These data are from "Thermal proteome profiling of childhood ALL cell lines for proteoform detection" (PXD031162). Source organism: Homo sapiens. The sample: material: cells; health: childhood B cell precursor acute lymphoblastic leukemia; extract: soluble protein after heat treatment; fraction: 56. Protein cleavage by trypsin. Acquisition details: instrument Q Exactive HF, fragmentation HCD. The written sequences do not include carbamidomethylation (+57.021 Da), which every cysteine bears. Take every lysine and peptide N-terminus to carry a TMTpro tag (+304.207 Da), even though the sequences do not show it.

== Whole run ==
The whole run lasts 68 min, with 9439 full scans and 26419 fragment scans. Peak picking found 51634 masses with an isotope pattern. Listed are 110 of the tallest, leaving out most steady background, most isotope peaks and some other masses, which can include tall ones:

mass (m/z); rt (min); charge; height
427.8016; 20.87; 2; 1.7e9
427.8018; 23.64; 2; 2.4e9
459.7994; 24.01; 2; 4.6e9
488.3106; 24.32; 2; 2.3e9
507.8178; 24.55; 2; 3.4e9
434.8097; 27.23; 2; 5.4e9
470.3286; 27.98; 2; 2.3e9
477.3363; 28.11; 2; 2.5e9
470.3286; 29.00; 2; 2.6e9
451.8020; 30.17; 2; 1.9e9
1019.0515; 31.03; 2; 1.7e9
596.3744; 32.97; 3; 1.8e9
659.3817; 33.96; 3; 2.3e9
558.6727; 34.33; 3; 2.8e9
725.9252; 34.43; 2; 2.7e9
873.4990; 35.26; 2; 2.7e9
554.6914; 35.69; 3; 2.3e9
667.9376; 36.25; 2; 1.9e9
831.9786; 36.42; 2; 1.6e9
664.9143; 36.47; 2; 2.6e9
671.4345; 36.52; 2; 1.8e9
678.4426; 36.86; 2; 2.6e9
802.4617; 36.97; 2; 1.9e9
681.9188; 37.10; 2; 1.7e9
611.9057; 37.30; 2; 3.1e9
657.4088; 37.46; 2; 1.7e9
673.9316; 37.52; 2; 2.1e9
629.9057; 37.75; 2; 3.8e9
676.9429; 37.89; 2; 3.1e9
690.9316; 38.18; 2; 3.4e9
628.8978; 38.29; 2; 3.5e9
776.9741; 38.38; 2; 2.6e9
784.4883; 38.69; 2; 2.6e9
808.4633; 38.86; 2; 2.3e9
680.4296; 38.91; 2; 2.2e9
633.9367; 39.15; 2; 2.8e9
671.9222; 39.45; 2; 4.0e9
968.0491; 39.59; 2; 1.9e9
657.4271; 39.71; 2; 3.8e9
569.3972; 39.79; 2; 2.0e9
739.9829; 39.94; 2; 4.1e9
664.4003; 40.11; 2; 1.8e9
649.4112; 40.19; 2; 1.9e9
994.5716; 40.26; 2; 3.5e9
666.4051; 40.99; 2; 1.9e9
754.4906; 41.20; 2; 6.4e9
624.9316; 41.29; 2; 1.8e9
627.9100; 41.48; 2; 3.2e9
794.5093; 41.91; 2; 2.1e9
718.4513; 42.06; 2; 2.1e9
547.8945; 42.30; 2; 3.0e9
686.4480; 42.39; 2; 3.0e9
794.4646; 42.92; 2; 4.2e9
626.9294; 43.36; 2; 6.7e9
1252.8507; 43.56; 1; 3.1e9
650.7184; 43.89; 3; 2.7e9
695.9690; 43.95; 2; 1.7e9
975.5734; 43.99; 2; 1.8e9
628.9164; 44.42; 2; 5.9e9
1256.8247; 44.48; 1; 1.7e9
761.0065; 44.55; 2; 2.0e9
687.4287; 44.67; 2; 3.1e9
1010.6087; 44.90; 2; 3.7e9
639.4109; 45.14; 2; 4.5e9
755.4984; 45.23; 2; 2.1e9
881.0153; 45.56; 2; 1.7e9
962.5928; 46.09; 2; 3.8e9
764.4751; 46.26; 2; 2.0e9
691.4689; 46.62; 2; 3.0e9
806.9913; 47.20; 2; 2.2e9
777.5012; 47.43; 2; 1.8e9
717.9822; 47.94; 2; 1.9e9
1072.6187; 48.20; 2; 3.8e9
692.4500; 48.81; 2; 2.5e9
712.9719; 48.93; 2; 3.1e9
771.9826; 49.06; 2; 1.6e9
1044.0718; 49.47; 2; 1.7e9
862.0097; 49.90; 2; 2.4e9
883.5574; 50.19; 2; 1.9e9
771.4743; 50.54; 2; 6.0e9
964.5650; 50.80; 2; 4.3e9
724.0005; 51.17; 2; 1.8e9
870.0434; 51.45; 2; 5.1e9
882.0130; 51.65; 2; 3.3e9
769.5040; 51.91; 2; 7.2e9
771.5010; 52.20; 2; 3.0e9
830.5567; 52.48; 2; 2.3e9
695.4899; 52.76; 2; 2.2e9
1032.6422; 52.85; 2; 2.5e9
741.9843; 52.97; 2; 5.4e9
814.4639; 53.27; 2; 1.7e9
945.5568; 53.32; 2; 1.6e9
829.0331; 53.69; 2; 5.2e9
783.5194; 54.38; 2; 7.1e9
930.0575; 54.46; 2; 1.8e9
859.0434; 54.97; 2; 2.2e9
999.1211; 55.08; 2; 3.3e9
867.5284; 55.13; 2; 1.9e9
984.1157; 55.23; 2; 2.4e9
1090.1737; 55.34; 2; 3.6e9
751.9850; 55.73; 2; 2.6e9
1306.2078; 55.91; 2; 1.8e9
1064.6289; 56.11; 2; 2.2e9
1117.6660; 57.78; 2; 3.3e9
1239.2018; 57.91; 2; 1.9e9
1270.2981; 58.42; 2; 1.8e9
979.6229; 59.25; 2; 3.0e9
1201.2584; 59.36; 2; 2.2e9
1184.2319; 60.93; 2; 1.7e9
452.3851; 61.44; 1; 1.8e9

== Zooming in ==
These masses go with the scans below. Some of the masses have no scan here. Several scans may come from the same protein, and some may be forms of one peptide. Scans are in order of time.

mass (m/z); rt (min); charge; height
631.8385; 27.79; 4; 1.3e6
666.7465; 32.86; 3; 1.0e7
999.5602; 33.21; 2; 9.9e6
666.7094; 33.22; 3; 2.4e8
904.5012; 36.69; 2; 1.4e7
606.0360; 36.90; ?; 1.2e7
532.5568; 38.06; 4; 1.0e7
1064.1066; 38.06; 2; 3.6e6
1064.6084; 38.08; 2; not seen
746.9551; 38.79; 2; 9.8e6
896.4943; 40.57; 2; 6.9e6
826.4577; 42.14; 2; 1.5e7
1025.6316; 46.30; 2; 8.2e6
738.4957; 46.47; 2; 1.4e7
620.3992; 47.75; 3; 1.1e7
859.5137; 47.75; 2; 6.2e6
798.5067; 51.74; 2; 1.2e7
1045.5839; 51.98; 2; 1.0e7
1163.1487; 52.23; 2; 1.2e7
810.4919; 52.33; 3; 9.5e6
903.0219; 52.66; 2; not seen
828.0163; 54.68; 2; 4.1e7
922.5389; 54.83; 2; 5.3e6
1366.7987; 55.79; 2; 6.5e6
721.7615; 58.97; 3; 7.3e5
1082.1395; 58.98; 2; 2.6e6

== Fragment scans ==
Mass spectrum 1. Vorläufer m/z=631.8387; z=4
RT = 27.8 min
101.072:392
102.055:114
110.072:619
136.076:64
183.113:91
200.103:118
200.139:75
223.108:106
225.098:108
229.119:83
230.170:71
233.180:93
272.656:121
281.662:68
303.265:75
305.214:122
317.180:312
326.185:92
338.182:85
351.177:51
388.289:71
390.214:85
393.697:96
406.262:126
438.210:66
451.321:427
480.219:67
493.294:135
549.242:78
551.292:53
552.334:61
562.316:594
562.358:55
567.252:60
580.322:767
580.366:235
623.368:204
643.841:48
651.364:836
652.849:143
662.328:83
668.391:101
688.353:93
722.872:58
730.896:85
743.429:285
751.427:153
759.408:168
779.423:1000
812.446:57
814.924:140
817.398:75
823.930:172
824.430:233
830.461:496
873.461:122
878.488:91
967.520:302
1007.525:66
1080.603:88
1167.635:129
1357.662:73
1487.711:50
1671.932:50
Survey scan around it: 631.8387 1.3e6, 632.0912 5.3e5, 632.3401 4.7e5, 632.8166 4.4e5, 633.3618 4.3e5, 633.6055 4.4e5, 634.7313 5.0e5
Fragment annotation:
mz,ion
101.072,Q immonium
102.055,E immonium
110.072,H immonium
136.076,Y immonium
200.103,int AQ
225.098,int HS
229.119,int VE
305.214,whole tag
338.182,int HSL
351.177,int GGVH
406.262,b1
451.321,y1
493.294,b2
552.334,a3
562.316,b3-H2O
562.358,y2-H2O
580.322,b3
580.366,y2
623.368,a4
643.841,y8-H2O^2
651.364,b4
652.849,y8^2
722.872,b12^2
730.896,y10^2
743.429,y3
751.427,a5
759.408,y11^2
779.423,b5
812.446,y4-H2O
814.924,y12-H2O^2
823.930,y12^2
824.430,y12^2 isotope
830.461,y4
873.461,y13^2
878.488,b6
967.520,y5
1007.525,b7
1080.603,y6
1167.635,y7
Peptide: TSSAQVEGGVHSLHSYEK, 0.99

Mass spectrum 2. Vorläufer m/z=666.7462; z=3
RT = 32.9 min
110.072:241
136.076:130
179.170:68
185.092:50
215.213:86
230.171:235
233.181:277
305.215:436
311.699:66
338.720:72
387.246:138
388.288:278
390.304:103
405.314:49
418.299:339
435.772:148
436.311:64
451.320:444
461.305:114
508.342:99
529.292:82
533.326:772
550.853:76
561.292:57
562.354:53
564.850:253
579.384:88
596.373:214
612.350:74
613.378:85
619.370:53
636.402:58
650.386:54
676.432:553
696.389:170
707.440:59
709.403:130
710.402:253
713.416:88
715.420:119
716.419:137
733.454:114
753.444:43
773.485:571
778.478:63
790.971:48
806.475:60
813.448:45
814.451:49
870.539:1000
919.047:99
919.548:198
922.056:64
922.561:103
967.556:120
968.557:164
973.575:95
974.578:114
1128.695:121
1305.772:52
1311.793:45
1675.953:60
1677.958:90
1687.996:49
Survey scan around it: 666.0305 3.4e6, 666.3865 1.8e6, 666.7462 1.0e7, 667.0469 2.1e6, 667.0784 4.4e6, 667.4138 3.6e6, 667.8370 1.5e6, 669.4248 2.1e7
Fragment annotation: no ion series assigned
Peptide: no confident match

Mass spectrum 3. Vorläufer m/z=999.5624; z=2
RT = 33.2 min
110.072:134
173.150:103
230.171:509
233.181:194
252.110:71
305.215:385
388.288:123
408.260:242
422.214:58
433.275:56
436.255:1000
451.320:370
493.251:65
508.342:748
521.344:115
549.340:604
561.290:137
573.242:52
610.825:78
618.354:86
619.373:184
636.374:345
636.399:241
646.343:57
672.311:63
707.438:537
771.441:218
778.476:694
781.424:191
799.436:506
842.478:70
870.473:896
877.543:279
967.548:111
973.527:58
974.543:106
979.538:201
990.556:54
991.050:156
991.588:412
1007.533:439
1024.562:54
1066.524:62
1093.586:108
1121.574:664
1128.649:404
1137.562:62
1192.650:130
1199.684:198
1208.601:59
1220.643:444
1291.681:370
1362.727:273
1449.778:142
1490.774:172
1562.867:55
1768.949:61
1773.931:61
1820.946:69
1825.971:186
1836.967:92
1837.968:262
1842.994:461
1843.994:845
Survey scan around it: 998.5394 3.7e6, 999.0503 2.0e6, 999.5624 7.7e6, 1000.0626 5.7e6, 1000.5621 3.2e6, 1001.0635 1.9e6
Fragment annotation:
mz,ion
110.072,H immonium
252.110,int HN
305.215,whole tag
408.260,a1
422.214,int AHNV
436.255,b1
451.320,y1
508.342,y2
521.344,a2
549.340,b2
561.290,b7^2
610.825,b8^2
619.373,y3-NH3
636.374,b3
636.399,y3
646.343,b9^2
707.438,y4
771.441,a4
778.476,y5
781.424,b4-H2O
799.436,b4
842.478,a5
870.473,b5
877.543,y6
979.538,a6
990.556,precursor-H2O^2
991.050,precursor-NH3^2
991.588,y7
1007.533,b6
1093.586,a7
1121.574,b7
1128.649,y8
1192.650,a8
1199.684,y9
1220.643,b8
1291.681,b9
1362.727,b10
1449.778,y11
1490.774,b11
1562.867,y12
Peptide: MISYAHNVAAQGK, 0.99

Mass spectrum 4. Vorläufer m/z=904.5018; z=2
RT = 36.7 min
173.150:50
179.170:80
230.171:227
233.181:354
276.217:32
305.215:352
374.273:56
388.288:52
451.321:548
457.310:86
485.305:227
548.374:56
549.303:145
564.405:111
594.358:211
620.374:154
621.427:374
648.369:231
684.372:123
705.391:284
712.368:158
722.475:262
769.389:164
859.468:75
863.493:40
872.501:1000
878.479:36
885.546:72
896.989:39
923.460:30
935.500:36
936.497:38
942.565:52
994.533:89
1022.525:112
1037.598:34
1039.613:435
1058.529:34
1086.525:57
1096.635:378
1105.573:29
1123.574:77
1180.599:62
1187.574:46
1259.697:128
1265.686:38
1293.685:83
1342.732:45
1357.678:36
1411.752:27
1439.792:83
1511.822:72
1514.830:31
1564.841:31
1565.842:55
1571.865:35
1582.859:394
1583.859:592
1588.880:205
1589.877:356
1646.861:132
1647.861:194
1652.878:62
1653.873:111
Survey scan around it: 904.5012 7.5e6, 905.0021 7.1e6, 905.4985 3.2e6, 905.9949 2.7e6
Fragment annotation:
mz,ion
305.215,whole tag
374.273,a1
451.321,y1
485.305,b2-CH4SO
549.303,b2
564.405,y2
621.427,y3
648.369,b3-CH4SO
684.372,a3
705.391,b4-CH4SO
712.368,b3
722.475,y4
769.389,b4
859.468,b6-CH4SO
872.501,precursor-CH4SO^2
885.546,y5
923.460,b6
942.565,y6
1022.525,b7-CH4SO
1039.613,y7
1058.529,a7
1086.525,b7
1096.635,y8
1123.574,b8-CH4SO
1180.599,b9-CH4SO
1187.574,b8
1259.697,y9
1293.685,b10-CH4SO
1342.732,y10-CH4SO
1357.678,b10
Peptide: PM[+15.9949]YGPGYTGLK, 0.99

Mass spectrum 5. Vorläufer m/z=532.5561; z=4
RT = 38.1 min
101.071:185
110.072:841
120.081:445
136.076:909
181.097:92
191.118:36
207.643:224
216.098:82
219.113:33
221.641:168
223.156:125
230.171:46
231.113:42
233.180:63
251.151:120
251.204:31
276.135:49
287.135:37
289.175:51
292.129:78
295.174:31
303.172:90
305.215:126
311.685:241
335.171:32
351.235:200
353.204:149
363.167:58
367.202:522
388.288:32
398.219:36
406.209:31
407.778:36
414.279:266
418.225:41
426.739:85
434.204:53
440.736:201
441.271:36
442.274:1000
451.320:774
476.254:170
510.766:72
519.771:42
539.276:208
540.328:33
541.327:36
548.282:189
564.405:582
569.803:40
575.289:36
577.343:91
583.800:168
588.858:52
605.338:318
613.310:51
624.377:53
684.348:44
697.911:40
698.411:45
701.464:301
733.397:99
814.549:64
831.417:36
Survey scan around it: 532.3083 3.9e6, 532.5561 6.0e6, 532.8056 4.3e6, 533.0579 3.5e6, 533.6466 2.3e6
Fragment annotation:
mz,ion
101.071,Q immonium
110.072,H immonium
120.081,F immonium
136.076,Y immonium
191.118,int FA-CO
216.098,int ASG
219.113,int FA
221.641,b1^2
223.156,int LH-CO
251.151,int LH
276.135,int QF
287.135,int ASGA
292.129,int YQ
303.172,b2^2
305.215,whole tag
351.235,y3^2
363.167,int FASG
367.202,b3^2
398.219,int FLH
407.778,y4^2
414.279,a1
434.204,int QFAS
440.736,b4^2
442.274,b1
451.320,y1
476.254,b5^2
510.766,b6-H2O^2
519.771,b6^2
539.276,b7-H2O^2
548.282,b7^2
564.405,y2
575.289,b8-NH3^2
577.343,a2
583.800,b8^2
588.858,y8^2
605.338,b2
624.377,y9^2
697.911,y10^2
698.411,y10^2 isotope
701.464,y3
733.397,b3
814.549,y4
Peptide: HYQFASGAFLHIK, 0.99

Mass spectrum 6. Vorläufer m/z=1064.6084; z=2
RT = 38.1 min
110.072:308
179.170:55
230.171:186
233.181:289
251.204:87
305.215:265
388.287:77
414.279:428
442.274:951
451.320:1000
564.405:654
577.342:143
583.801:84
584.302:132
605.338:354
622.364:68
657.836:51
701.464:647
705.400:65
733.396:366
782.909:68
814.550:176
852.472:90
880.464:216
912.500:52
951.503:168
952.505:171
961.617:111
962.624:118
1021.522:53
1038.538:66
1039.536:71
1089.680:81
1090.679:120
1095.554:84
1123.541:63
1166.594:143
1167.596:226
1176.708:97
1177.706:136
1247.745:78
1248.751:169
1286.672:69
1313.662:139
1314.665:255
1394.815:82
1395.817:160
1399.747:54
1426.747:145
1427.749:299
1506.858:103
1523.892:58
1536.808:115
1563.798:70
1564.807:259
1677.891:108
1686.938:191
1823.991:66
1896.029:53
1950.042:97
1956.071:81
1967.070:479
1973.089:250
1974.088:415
Fragment annotation:
mz,ion
110.072,H immonium
305.215,whole tag
414.279,a1
442.274,b1
451.320,y1
564.405,y2
577.342,a2
583.801,b8^2
584.302,b8^2 isotope
605.338,b2
701.464,y3
705.400,a3
733.396,b3
814.550,y4
852.472,a4
880.464,b4
951.503,b5
952.505,b5 isotope
961.617,y5
962.624,y5 isotope
1038.538,b6
1039.536,b6 isotope
1089.680,y7
1090.679,y7 isotope
1095.554,b7
1166.594,b8
1167.596,b8 isotope
1176.708,y8
1177.706,y8 isotope
1247.745,y9
1248.751,y9 isotope
1313.662,b9
1314.665,b9 isotope
1394.815,y10
1395.817,y10 isotope
1426.747,b10
1427.749,b10 isotope
1563.798,b11
1564.807,b11 isotope
Peptide: HYQFASGAFLHIK as its M+1 isotope, 0.99

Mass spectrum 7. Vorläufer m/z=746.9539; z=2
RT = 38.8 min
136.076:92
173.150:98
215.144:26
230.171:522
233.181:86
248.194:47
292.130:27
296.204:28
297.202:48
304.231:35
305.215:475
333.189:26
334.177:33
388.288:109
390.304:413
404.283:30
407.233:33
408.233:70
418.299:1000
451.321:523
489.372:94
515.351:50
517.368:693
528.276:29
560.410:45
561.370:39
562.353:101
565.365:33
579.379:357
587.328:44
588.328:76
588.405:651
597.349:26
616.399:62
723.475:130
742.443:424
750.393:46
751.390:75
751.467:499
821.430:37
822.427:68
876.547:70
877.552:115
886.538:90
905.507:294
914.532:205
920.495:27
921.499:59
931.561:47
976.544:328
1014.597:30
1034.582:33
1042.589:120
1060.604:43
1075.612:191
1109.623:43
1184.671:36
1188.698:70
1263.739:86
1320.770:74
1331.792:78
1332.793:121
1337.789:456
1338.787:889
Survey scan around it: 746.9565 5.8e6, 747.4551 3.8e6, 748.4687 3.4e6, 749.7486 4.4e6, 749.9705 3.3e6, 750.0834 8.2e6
Fragment annotation:
mz,ion
136.076,Y immonium
292.130,int YQ
305.215,whole tag
334.177,int VAY
390.304,a1
418.299,b1
451.321,y1
489.372,a2
517.368,b2
560.410,a3
561.370,y2-H2O
562.353,y2-NH3
579.379,y2
588.405,b3
723.475,a4
742.443,y3
751.467,b4
886.538,a5
905.507,y4
914.532,b5
976.544,y5
1014.597,a6
1042.589,b6
1075.612,y6
Peptide: LVAYYQK, 0.99

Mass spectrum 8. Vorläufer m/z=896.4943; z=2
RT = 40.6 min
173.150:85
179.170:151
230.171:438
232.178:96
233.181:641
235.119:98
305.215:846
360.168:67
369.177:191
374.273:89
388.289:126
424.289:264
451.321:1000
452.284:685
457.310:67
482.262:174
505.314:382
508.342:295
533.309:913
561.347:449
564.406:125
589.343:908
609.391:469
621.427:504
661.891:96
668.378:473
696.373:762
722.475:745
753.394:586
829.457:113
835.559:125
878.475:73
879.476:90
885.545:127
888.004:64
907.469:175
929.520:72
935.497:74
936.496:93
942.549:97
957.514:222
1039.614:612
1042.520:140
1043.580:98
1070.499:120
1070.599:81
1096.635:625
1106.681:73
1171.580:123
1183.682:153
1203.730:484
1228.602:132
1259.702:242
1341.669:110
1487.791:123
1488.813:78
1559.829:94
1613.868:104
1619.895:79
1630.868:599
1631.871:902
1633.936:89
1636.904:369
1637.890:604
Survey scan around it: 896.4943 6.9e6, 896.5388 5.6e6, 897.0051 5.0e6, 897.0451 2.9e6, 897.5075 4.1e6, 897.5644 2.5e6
Relative to scan 4, this peptide measures about 16.02 Da lighter. Shared peaks include scan 4's y1, y2, y3, y4, y5, y7, y8 and y9. Moved by the same mass: that scan's b8 to 1171.580.
Fragment annotation:
mz,ion
305.215,whole tag
374.273,a1
451.321,y1
505.314,a2
533.309,b2
564.406,y2
621.427,y3
668.378,a3
696.373,b3
722.475,y4
753.394,b4
879.476,a6
885.545,y5
907.469,b6
1039.614,y7
1096.635,y8
1171.580,b8
1228.602,b9
1259.702,y9
Peptide: PMYGPGYTGLK, 0.90

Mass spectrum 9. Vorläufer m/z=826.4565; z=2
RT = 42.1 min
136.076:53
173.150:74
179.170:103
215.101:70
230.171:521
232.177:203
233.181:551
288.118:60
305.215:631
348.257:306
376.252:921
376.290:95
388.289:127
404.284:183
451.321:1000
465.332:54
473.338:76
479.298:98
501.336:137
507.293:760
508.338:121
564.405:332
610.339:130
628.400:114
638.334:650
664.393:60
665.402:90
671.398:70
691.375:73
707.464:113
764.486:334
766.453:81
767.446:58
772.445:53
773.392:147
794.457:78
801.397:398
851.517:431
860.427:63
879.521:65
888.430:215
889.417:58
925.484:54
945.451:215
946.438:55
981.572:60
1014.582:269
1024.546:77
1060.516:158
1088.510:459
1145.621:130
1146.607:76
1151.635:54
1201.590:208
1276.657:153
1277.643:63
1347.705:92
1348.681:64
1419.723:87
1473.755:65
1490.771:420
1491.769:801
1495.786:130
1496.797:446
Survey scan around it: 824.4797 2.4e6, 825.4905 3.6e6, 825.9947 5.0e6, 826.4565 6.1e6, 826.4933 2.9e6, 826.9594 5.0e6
Fragment annotation:
mz,ion
136.076,Y immonium
288.118,int SGE[+14.0157]
305.215,whole tag
348.257,a1
376.252,b1
451.321,y1
479.298,a2
507.293,b2
564.405,y2
610.339,a3
638.334,b3
707.464,y3
764.486,y4
801.397,b4
851.517,y5
888.430,b5
945.451,b6
1014.582,y6
1060.516,a7
1088.510,b7
1145.621,y7
1201.590,b8
1276.657,y8
Peptide: AMMYSGE[+14.0157]LK, 0.90

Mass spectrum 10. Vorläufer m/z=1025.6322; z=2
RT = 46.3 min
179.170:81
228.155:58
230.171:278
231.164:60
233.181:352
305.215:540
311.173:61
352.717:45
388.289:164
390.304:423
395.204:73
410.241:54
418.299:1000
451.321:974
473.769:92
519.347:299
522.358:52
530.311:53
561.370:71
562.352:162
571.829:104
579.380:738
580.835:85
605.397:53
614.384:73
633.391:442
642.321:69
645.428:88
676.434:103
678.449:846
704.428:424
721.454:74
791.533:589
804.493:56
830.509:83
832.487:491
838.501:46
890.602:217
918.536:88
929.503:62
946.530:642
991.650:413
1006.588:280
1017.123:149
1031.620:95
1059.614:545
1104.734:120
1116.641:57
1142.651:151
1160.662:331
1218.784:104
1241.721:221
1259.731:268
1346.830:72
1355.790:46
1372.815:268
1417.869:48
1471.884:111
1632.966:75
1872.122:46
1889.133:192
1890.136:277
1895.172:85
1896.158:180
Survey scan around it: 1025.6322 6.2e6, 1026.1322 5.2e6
Fragment annotation:
mz,ion
305.215,whole tag
390.304,a1
418.299,b1
451.321,y1
519.347,b2
561.370,y2-H2O
562.352,y2-NH3
579.380,y2
605.397,a3
633.391,b3
676.434,a4
678.449,y3
704.428,b4
791.533,y4
804.493,a5
832.487,b5
890.602,y5
918.536,a6
929.503,b6-NH3
946.530,b6
991.650,y6
1017.123,precursor-NH3^2
1031.620,a7
1059.614,b7
1104.734,y7
1142.651,b8-H2O
1160.662,b8
1218.784,y8
1241.721,b9-H2O
1259.731,b9
1346.830,y9
1355.790,b10-NH3
1372.815,b10
1417.869,y10
1471.884,b11
1632.966,y12
Peptide: ITNAQNITVIVQK, 0.99

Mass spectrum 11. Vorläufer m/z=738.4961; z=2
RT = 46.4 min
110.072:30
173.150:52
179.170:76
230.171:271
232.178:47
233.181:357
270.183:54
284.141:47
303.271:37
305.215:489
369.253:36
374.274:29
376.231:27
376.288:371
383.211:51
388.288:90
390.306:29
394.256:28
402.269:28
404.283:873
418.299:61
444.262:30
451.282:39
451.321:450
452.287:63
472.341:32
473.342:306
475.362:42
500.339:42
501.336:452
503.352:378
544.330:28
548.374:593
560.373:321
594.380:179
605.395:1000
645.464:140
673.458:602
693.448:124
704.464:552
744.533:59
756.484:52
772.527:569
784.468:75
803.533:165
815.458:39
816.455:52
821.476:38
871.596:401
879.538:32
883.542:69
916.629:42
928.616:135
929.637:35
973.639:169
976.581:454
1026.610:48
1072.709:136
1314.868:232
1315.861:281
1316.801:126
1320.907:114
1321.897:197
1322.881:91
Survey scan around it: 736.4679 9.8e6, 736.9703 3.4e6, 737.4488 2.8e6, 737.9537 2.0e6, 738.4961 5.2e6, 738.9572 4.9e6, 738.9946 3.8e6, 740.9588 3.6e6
Fragment annotation:
mz,ion
270.183,int VGL
305.215,whole tag
369.253,int VGLV
376.288,a1
402.269,y5^2
404.283,b1
451.321,y1
475.362,a2
503.352,b2
548.374,y2
560.373,b3
605.395,y3
645.464,a4
673.458,b4
704.464,y4
744.533,a5
772.527,b5
803.533,y5
871.596,b6
928.616,b7
973.639,y7
1072.709,y8
Peptide: VVGLVVGPK, 0.99

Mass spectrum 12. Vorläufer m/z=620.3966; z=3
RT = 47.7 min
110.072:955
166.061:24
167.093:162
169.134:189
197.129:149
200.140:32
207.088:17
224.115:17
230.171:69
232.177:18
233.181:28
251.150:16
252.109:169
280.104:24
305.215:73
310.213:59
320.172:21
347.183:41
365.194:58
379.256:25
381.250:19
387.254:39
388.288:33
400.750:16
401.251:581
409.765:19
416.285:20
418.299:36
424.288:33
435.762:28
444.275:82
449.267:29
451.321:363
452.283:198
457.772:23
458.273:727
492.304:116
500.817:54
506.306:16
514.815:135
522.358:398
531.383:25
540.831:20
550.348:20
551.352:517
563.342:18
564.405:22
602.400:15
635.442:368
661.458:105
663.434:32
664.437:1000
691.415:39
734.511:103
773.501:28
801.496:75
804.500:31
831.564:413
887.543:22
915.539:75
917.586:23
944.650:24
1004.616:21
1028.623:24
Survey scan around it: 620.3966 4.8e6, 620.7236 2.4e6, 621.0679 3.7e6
Fragment annotation:
mz,ion
110.072,H immonium
169.134,int PV-CO
197.129,int PV
224.115,int HN-CO
251.150,int IH
252.109,int HN
305.215,whole tag
310.213,int LPV
365.194,int IHN
381.250,int PVLA
401.251,b4^2
416.285,y5^2
424.288,a1
449.267,b5-H2O^2
451.321,y1
452.283,b1
458.273,b5^2
506.306,b6-NH3^2
514.815,b6^2
522.358,y2
551.352,b2
563.342,b7^2
635.442,y3
664.437,b3
734.511,y4
773.501,a4
801.496,b4
831.564,y5
887.543,a5
915.539,b5
944.650,y6
1028.623,b6
Peptide: FVIHNLPVLAK, 0.99

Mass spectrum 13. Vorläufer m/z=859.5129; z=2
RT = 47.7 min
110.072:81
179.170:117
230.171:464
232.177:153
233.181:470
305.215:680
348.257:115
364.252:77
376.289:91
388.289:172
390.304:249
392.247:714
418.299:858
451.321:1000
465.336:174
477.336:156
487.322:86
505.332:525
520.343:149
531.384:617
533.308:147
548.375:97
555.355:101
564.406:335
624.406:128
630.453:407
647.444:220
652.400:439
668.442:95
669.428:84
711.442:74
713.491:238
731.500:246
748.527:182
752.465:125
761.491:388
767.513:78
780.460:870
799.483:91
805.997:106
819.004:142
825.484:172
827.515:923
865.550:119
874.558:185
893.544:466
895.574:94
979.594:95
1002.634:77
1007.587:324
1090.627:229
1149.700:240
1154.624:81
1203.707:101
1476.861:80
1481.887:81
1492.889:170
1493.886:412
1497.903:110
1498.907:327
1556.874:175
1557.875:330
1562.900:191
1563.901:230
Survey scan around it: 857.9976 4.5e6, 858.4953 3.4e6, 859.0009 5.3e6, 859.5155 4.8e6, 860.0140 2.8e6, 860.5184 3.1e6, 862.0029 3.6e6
Fragment annotation:
mz,ion
305.215,whole tag
364.252,a1
392.247,b1
451.321,y1
477.336,a2
487.322,b2-H2O
505.332,b2
564.406,y2
624.406,a3
647.444,y3-CH4SO
652.400,b3
711.442,y3
752.465,a4
761.491,y4-CH4SO
780.460,b4
825.484,y4
827.515,precursor-CH4SO^2
865.550,a5
893.544,b5
979.594,a6
1002.634,y6-CH4SO
1007.587,b6
1090.627,b7-CH4SO
1149.700,y7-CH4SO
1154.624,b7
1203.707,b8-CH4SO
Peptide: SIFQINM[+15.9949]IK, 0.99

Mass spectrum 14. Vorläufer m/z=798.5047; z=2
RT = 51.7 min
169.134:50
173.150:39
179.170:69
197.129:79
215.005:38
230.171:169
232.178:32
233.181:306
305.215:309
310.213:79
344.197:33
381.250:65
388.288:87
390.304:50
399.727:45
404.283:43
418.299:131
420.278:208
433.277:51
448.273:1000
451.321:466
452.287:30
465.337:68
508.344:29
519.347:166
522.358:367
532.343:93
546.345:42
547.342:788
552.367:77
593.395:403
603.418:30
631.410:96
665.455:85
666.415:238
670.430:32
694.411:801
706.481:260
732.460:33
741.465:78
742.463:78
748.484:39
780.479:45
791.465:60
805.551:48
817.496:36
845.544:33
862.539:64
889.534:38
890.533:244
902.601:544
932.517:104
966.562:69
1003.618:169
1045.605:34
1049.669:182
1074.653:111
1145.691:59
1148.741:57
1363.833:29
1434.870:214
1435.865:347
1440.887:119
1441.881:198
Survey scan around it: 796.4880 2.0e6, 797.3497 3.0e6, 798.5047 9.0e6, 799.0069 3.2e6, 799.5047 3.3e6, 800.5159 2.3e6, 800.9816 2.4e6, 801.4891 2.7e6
Fragment annotation:
mz,ion
169.134,int PV-CO
197.129,int PV
305.215,whole tag
310.213,int PVL
344.197,int VFP
381.250,int PVLA
420.278,a1
448.273,b1
451.321,y1
452.287,int PVLAA
519.347,a2
522.358,y2
547.342,b2
593.395,y3
666.415,a3
694.411,b3
706.481,y4
791.465,b4
805.551,y5
862.539,a5
890.533,b5
902.601,y6
1003.618,b6
1049.669,y7
1074.653,b7
1145.691,b8
1148.741,y8
Peptide: E[+14.0157]VFPVLAAK, 0.90

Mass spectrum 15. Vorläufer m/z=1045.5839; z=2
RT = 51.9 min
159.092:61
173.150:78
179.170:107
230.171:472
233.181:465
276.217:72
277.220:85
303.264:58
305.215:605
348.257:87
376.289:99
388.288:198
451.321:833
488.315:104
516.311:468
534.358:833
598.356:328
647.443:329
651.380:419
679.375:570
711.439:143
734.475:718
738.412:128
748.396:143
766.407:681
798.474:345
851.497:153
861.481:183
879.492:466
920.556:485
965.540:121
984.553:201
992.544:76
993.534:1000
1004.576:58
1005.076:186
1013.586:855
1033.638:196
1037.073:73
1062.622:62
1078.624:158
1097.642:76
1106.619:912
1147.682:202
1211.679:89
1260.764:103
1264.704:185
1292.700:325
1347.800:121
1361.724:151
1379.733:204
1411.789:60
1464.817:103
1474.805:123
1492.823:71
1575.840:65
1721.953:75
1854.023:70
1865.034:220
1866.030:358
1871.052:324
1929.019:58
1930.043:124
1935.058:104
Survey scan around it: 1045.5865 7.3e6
Fragment annotation:
mz,ion
159.092,W immonium
305.215,whole tag
451.321,y1
488.315,a2
516.311,b2
534.358,y2-CH4SO
598.356,y2
647.443,y3-CH4SO
651.380,a3
679.375,b3
711.439,y3
734.475,y4-CH4SO
738.412,a4
748.396,b4-H2O
766.407,b4
798.474,y4
851.497,a5
861.481,b5-H2O
879.492,b5
920.556,y5-CH4SO
965.540,a6
984.553,y5
993.534,b6
1013.586,precursor-CH4SO^2
1033.638,y6-CH4SO
1037.073,precursor-NH3^2
1078.624,a7
1097.642,y6
1106.619,b7
1147.682,y7-CH4SO
1211.679,y7
1260.764,y8-CH4SO
1264.704,a8
1292.700,b8
1347.800,y9-CH4SO
1361.724,b9-H2O
1379.733,b9
1411.789,y9
1464.817,a10
1474.805,b10-H2O
1492.823,b10
Peptide: PNYSLNLWSIM[+15.9949]K, 0.99

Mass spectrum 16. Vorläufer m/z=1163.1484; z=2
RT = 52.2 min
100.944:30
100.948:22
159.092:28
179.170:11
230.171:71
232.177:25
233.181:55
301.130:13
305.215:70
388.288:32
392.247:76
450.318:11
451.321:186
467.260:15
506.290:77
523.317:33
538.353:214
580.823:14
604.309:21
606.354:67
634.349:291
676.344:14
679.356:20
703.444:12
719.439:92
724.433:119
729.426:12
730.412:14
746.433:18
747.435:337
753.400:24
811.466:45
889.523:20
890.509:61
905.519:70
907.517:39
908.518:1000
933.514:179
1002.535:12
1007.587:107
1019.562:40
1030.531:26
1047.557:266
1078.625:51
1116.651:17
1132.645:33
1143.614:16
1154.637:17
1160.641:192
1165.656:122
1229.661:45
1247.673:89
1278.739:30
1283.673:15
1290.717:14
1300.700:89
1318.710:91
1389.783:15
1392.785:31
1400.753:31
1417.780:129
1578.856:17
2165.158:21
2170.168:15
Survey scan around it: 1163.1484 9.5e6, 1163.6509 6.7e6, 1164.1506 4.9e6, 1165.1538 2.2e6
Fragment annotation:
mz,ion
159.092,W immonium
301.130,int WN
305.215,whole tag
392.247,b1
451.321,y1
506.290,b2
538.353,y2
606.354,a3
634.349,b3
719.439,a4
724.433,y3
729.426,b4-H2O
730.412,b4-NH3
747.435,b4
811.466,y4
890.509,y5-H2O
905.519,a5
908.518,y5
933.514,b5
1007.587,y6
1019.562,a6
1030.531,b6-NH3
1047.557,b6
1078.625,y7
1132.645,a7
1143.614,b7-NH3
1154.637,precursor-NH3^2
1160.641,b7
1165.656,y8
1229.661,b8-H2O
1247.673,b8
1278.739,y9
1290.717,a9
1300.700,b9-H2O
1318.710,b9
1389.783,a10
1392.785,y10
1400.753,b10-NH3
1417.780,b10
1578.856,y11
Peptide: SNQLWNISAVPSWSK, 0.99

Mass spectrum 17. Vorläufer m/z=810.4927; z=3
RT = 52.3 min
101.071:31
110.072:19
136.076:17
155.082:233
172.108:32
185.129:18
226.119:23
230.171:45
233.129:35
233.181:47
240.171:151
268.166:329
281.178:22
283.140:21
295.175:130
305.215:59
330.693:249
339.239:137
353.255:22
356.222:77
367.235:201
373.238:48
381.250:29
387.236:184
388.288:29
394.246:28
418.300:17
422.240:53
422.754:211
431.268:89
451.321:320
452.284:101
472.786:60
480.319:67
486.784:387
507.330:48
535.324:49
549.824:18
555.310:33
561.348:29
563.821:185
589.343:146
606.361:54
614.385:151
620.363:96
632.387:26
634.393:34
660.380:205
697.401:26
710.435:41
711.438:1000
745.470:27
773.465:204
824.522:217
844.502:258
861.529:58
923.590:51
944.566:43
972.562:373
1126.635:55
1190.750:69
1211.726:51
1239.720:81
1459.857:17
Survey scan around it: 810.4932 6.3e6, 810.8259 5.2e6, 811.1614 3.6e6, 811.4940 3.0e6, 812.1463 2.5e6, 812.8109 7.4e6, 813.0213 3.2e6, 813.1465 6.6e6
Fragment annotation:
mz,ion
101.071,Q immonium
110.072,H immonium
136.076,Y immonium
155.082,int PG
185.129,int AL
226.119,int QP
268.166,int PGL
283.140,int QPG
295.175,b2^2
305.215,whole tag
330.693,b3^2
356.222,y3^2
367.235,int PGLV
381.250,int LPGL
387.236,b4^2
422.240,int PGLPG
422.754,b5^2
451.321,y1
452.284,b1
480.319,int PGLVL
486.784,b6^2
535.324,int PGLPGL
555.310,b8-NH3^2
561.348,a2
563.821,b8^2
589.343,b2
614.385,y2
620.363,b9^2
632.387,a3
660.380,b3
697.401,b11^2
711.438,y3
745.470,a4
773.465,b4
824.522,y4
844.502,b5
923.590,y5
944.566,a6
972.562,b6
1126.635,b8
1190.750,y8
1211.726,a9
1239.720,b9
Peptide: FHALAQPGLPGLVLPYK, 0.99

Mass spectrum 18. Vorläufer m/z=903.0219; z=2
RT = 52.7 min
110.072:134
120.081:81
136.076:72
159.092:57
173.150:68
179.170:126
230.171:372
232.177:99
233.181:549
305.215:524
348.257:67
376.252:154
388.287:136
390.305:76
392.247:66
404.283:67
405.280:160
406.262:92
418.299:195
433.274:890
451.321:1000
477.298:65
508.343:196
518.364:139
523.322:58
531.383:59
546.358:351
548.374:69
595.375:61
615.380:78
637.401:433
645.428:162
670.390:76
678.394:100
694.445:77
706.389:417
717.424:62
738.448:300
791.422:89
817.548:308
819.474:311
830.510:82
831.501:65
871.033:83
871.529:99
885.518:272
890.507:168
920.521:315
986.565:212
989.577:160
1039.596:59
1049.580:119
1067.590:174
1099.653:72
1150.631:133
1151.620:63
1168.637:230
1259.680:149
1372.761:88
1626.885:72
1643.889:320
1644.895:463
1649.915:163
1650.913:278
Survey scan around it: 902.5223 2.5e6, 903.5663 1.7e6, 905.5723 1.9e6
Fragment annotation:
mz,ion
120.081,F immonium
159.092,W immonium
305.215,whole tag
405.280,a1
433.274,b1
451.321,y1
518.364,a2
546.358,b2
637.401,y2
678.394,a3
706.389,b3
738.448,y3
819.474,b4
885.518,y4
920.521,b5
986.565,y5
1039.596,a6
1049.580,b6-H2O
1067.590,b6
1099.653,y6
1150.631,b7-H2O
1151.620,b7-NH3
1168.637,b7
1259.680,y7
1372.761,y8
Peptide: QICLTFTWK, 0.99

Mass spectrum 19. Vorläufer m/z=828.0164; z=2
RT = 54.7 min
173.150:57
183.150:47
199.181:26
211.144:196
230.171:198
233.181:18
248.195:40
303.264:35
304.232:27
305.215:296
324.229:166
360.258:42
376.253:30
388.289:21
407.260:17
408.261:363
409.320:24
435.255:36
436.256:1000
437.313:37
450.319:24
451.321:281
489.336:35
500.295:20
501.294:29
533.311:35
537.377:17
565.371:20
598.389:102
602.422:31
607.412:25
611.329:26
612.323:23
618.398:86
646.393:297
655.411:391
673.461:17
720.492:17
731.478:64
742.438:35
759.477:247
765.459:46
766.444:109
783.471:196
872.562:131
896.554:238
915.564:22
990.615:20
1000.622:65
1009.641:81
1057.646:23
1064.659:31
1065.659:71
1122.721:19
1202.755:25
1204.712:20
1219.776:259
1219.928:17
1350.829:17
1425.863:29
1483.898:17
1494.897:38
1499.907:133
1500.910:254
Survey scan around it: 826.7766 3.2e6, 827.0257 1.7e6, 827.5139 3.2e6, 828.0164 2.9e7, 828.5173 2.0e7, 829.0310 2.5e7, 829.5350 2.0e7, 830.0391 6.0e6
Fragment annotation:
mz,ion
183.150,int PL-CO
211.144,int PL
305.215,whole tag
324.229,int PLI
408.261,a1
436.256,b1
437.313,int PLII
451.321,y1
533.311,b2
565.371,int PLIIQ
598.389,y2
618.398,a3
646.393,b3
655.411,y3
731.478,a4
759.477,b4
765.459,y4-H2O
766.444,y4-NH3
783.471,y4
872.562,b5
896.554,y5
1000.622,b6
1009.641,y6
1057.646,b7
1122.721,y7
1202.755,y8-NH3
1204.712,b8
1219.776,y8
Peptide: MPLIIQGFK, 0.99

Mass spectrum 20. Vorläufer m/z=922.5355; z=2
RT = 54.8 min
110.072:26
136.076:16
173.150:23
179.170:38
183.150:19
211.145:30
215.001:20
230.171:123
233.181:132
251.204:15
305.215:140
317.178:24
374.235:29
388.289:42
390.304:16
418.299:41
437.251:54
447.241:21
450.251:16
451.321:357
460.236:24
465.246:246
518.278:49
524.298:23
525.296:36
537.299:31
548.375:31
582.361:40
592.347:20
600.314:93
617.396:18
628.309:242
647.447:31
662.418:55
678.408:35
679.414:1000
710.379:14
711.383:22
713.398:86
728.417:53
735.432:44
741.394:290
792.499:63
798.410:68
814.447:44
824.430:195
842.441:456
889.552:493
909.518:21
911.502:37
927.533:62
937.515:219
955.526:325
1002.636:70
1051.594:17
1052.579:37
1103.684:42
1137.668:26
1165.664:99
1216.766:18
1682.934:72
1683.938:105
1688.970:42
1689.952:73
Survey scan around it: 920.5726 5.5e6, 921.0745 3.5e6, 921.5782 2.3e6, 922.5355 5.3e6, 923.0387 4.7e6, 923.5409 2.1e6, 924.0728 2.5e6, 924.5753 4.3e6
Fragment annotation:
mz,ion
136.076,Y immonium
183.150,int LP-CO
211.145,int LP
305.215,whole tag
437.251,a1
451.321,y1
465.246,b1
582.361,y2
600.314,a2
628.309,b2
679.414,y3
713.398,a3
741.394,b3
792.499,y4
814.447,a4
824.430,b4-H2O
842.441,b4
889.552,y5
927.533,a5
937.515,b5-H2O
955.526,b5
1002.636,y6
1052.579,b6
1103.684,y7
1137.668,a7
1165.664,b7
1216.766,y8
Peptide: CYLTLPLPMK, 0.99

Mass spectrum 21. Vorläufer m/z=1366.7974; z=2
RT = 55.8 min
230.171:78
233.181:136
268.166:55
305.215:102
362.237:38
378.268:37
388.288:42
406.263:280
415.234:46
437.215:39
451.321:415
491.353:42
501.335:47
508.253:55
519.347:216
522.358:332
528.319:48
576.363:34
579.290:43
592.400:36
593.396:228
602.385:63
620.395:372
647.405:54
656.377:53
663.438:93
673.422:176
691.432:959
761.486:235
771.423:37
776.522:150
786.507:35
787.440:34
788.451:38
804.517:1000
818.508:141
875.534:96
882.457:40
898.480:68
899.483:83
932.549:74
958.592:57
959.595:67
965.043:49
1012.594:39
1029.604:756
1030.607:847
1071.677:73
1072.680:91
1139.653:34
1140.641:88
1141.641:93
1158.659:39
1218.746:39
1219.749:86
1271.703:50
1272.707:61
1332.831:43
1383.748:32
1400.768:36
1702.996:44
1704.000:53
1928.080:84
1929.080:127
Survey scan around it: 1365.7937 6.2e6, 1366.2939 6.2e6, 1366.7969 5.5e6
Fragment annotation:
mz,ion
268.166,int LPG
305.215,whole tag
378.268,a1
406.263,b1
415.234,int PGLF
437.215,int PGGGPA
451.321,y1
491.353,a2
501.335,b2-H2O
519.347,b2
522.358,y2
528.319,int PGLFL
576.363,y3-NH3
592.400,a3
593.396,y3
602.385,b3-H2O
620.395,b3
647.405,y4-NH3
663.438,a4
673.422,b4-H2O
691.432,b4
761.486,y5
776.522,a5
786.507,b5-H2O
804.517,b5
818.508,y6
875.534,y7
932.549,y8
958.592,b7
959.595,b7 isotope
1029.604,y9
1030.607,y9 isotope
1071.677,b8
1072.680,b8 isotope
1140.641,y10-NH3
1141.641,y10-NH3 isotope
1218.746,b9
1219.749,b9 isotope
1271.703,y11
1272.707,y11 isotope
Peptide: TLTALPGLFLQ[+0.9840]NQPGGGPAAAK as its M+1 isotope, 0.50; else TLTALPGLFLQN[+0.9840]QPGGGPAAAK as its M+1 isotope, 0.25; else TLTALPGLFLQNQ[+0.9840]PGGGPAAAK as its M+1 isotope, 0.05; else another sequence or form, 0.20

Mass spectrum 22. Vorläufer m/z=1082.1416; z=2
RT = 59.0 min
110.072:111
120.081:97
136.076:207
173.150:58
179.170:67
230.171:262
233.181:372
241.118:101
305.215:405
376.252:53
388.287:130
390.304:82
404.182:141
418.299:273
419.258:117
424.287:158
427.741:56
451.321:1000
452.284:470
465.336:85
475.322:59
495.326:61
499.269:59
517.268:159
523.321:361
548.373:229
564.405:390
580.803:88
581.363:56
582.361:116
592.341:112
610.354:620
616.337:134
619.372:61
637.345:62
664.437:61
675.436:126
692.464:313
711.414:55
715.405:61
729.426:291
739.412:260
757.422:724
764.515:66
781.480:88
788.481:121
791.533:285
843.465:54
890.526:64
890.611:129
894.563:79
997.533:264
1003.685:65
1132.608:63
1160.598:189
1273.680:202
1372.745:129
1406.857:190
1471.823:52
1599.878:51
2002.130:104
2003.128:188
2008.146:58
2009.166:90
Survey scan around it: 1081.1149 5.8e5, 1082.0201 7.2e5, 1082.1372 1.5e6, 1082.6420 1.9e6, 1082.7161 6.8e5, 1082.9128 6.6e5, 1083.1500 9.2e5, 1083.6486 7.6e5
Fragment annotation:
mz,ion
120.081,F immonium
136.076,Y immonium
241.118,int PE[+14.0157]
305.215,whole tag
404.182,int PE[+14.0157]Y
424.287,a1
451.321,y1
452.284,b1
495.326,a2
517.268,int PE[+14.0157]YL
523.321,b2
564.405,y2
582.361,a3
592.341,b3-H2O
610.354,b3
616.337,int PE[+14.0157]YLV
675.436,y3-NH3
692.464,y3
715.405,int PE[+14.0157]YLVV
729.426,a4
739.412,b4-H2O
757.422,b4
791.533,y4
997.533,b6
1003.685,y6
1132.608,a7
1160.598,b7
1273.680,b8
1372.745,b9
1406.857,y9
1471.823,b10
1599.878,b11
Peptide: FASFPE[+14.0157]YLVVQIK, 0.90

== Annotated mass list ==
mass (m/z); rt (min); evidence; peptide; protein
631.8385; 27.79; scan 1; TSSAQVEGGVHSLHSYEK; IMPDH2
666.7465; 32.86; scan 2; unlabelled; -
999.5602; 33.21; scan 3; MISYAHNVAAQGK; GDI1
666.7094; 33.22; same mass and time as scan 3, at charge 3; MISYAHNVAAQGK; GDI1
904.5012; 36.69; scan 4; PM[+15.9949]YGPGYTGLK; USP13
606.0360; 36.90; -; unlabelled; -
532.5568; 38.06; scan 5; HYQFASGAFLHIK; PDCD6IP
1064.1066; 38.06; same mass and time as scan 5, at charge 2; HYQFASGAFLHIK; PDCD6IP
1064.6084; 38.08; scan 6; HYQFASGAFLHIK as its M+1 isotope; PDCD6IP
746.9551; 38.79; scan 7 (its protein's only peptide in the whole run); LVAYYQK; RPS16 (rests on one peptide)
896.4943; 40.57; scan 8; PMYGPGYTGLK; USP13
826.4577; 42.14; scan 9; AMMYSGE[+14.0157]LK; IMPDH2
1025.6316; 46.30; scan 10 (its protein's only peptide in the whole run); ITNAQNITVIVQK; AP4E1 (rests on one peptide)
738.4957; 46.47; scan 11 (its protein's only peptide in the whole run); VVGLVVGPK; MEX3C (or a close relative) (rests on one peptide)
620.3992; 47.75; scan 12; FVIHNLPVLAK; SEPHS1
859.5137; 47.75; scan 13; SIFQINM[+15.9949]IK; IMPDH2
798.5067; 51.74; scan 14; E[+14.0157]VFPVLAAK; PDCD6IP
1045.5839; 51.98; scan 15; PNYSLNLWSIM[+15.9949]K; OSBP (or a close relative)
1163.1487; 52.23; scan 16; SNQLWNISAVPSWSK; PTPA
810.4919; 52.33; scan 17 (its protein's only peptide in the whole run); FHALAQPGLPGLVLPYK; CDT1 (rests on one peptide)
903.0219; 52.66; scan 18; QICLTFTWK; PDCD6IP
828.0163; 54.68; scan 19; MPLIIQGFK; SEPHS1
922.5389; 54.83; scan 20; CYLTLPLPMK; USP15
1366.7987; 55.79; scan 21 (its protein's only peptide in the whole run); TLTALPGLFLQ[+0.9840]NQPGGGPAAAK as its M+1 isotope (uncertain); AP4E1 (rests on one peptide)
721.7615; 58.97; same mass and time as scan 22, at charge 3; FASFPE[+14.0157]YLVVQIK; USP13
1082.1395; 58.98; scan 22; FASFPE[+14.0157]YLVVQIK; USP13

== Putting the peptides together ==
- Scans 1, 9 and 13: 3 peptides of Inosine-5'-monophosphate dehydrogenase 2 (IMPDH2, P12268). These scans cover residues 280-288, 481-489 and 494-511 of its 514 residues.
- Scans 4, 8 and 22: 2 peptides of Ubiquitin carboxyl-terminal hydrolase 13 (USP13, Q92995). These scans cover residues 329-339 and 574-586 of its 863 residues.
- Scans 5, 6, 14 and 18: 3 peptides of Programmed cell death 6-interacting protein (PDCD6IP, Q8WUM4). These scans cover residues 88-96, 152-164 and 240-248 of its 868 residues.
- Scans 10 and 21: 2 peptides of AP-4 complex subunit epsilon-1 (AP4E1, Q9UPM8). These scans cover residues 8-29 and 400-412 of its 1137 residues.
- Scans 12 and 19: 2 peptides of Selenide, water dikinase 1 (SEPHS1, P49903). These scans cover residues 141-149 and 288-298 of its 392 residues.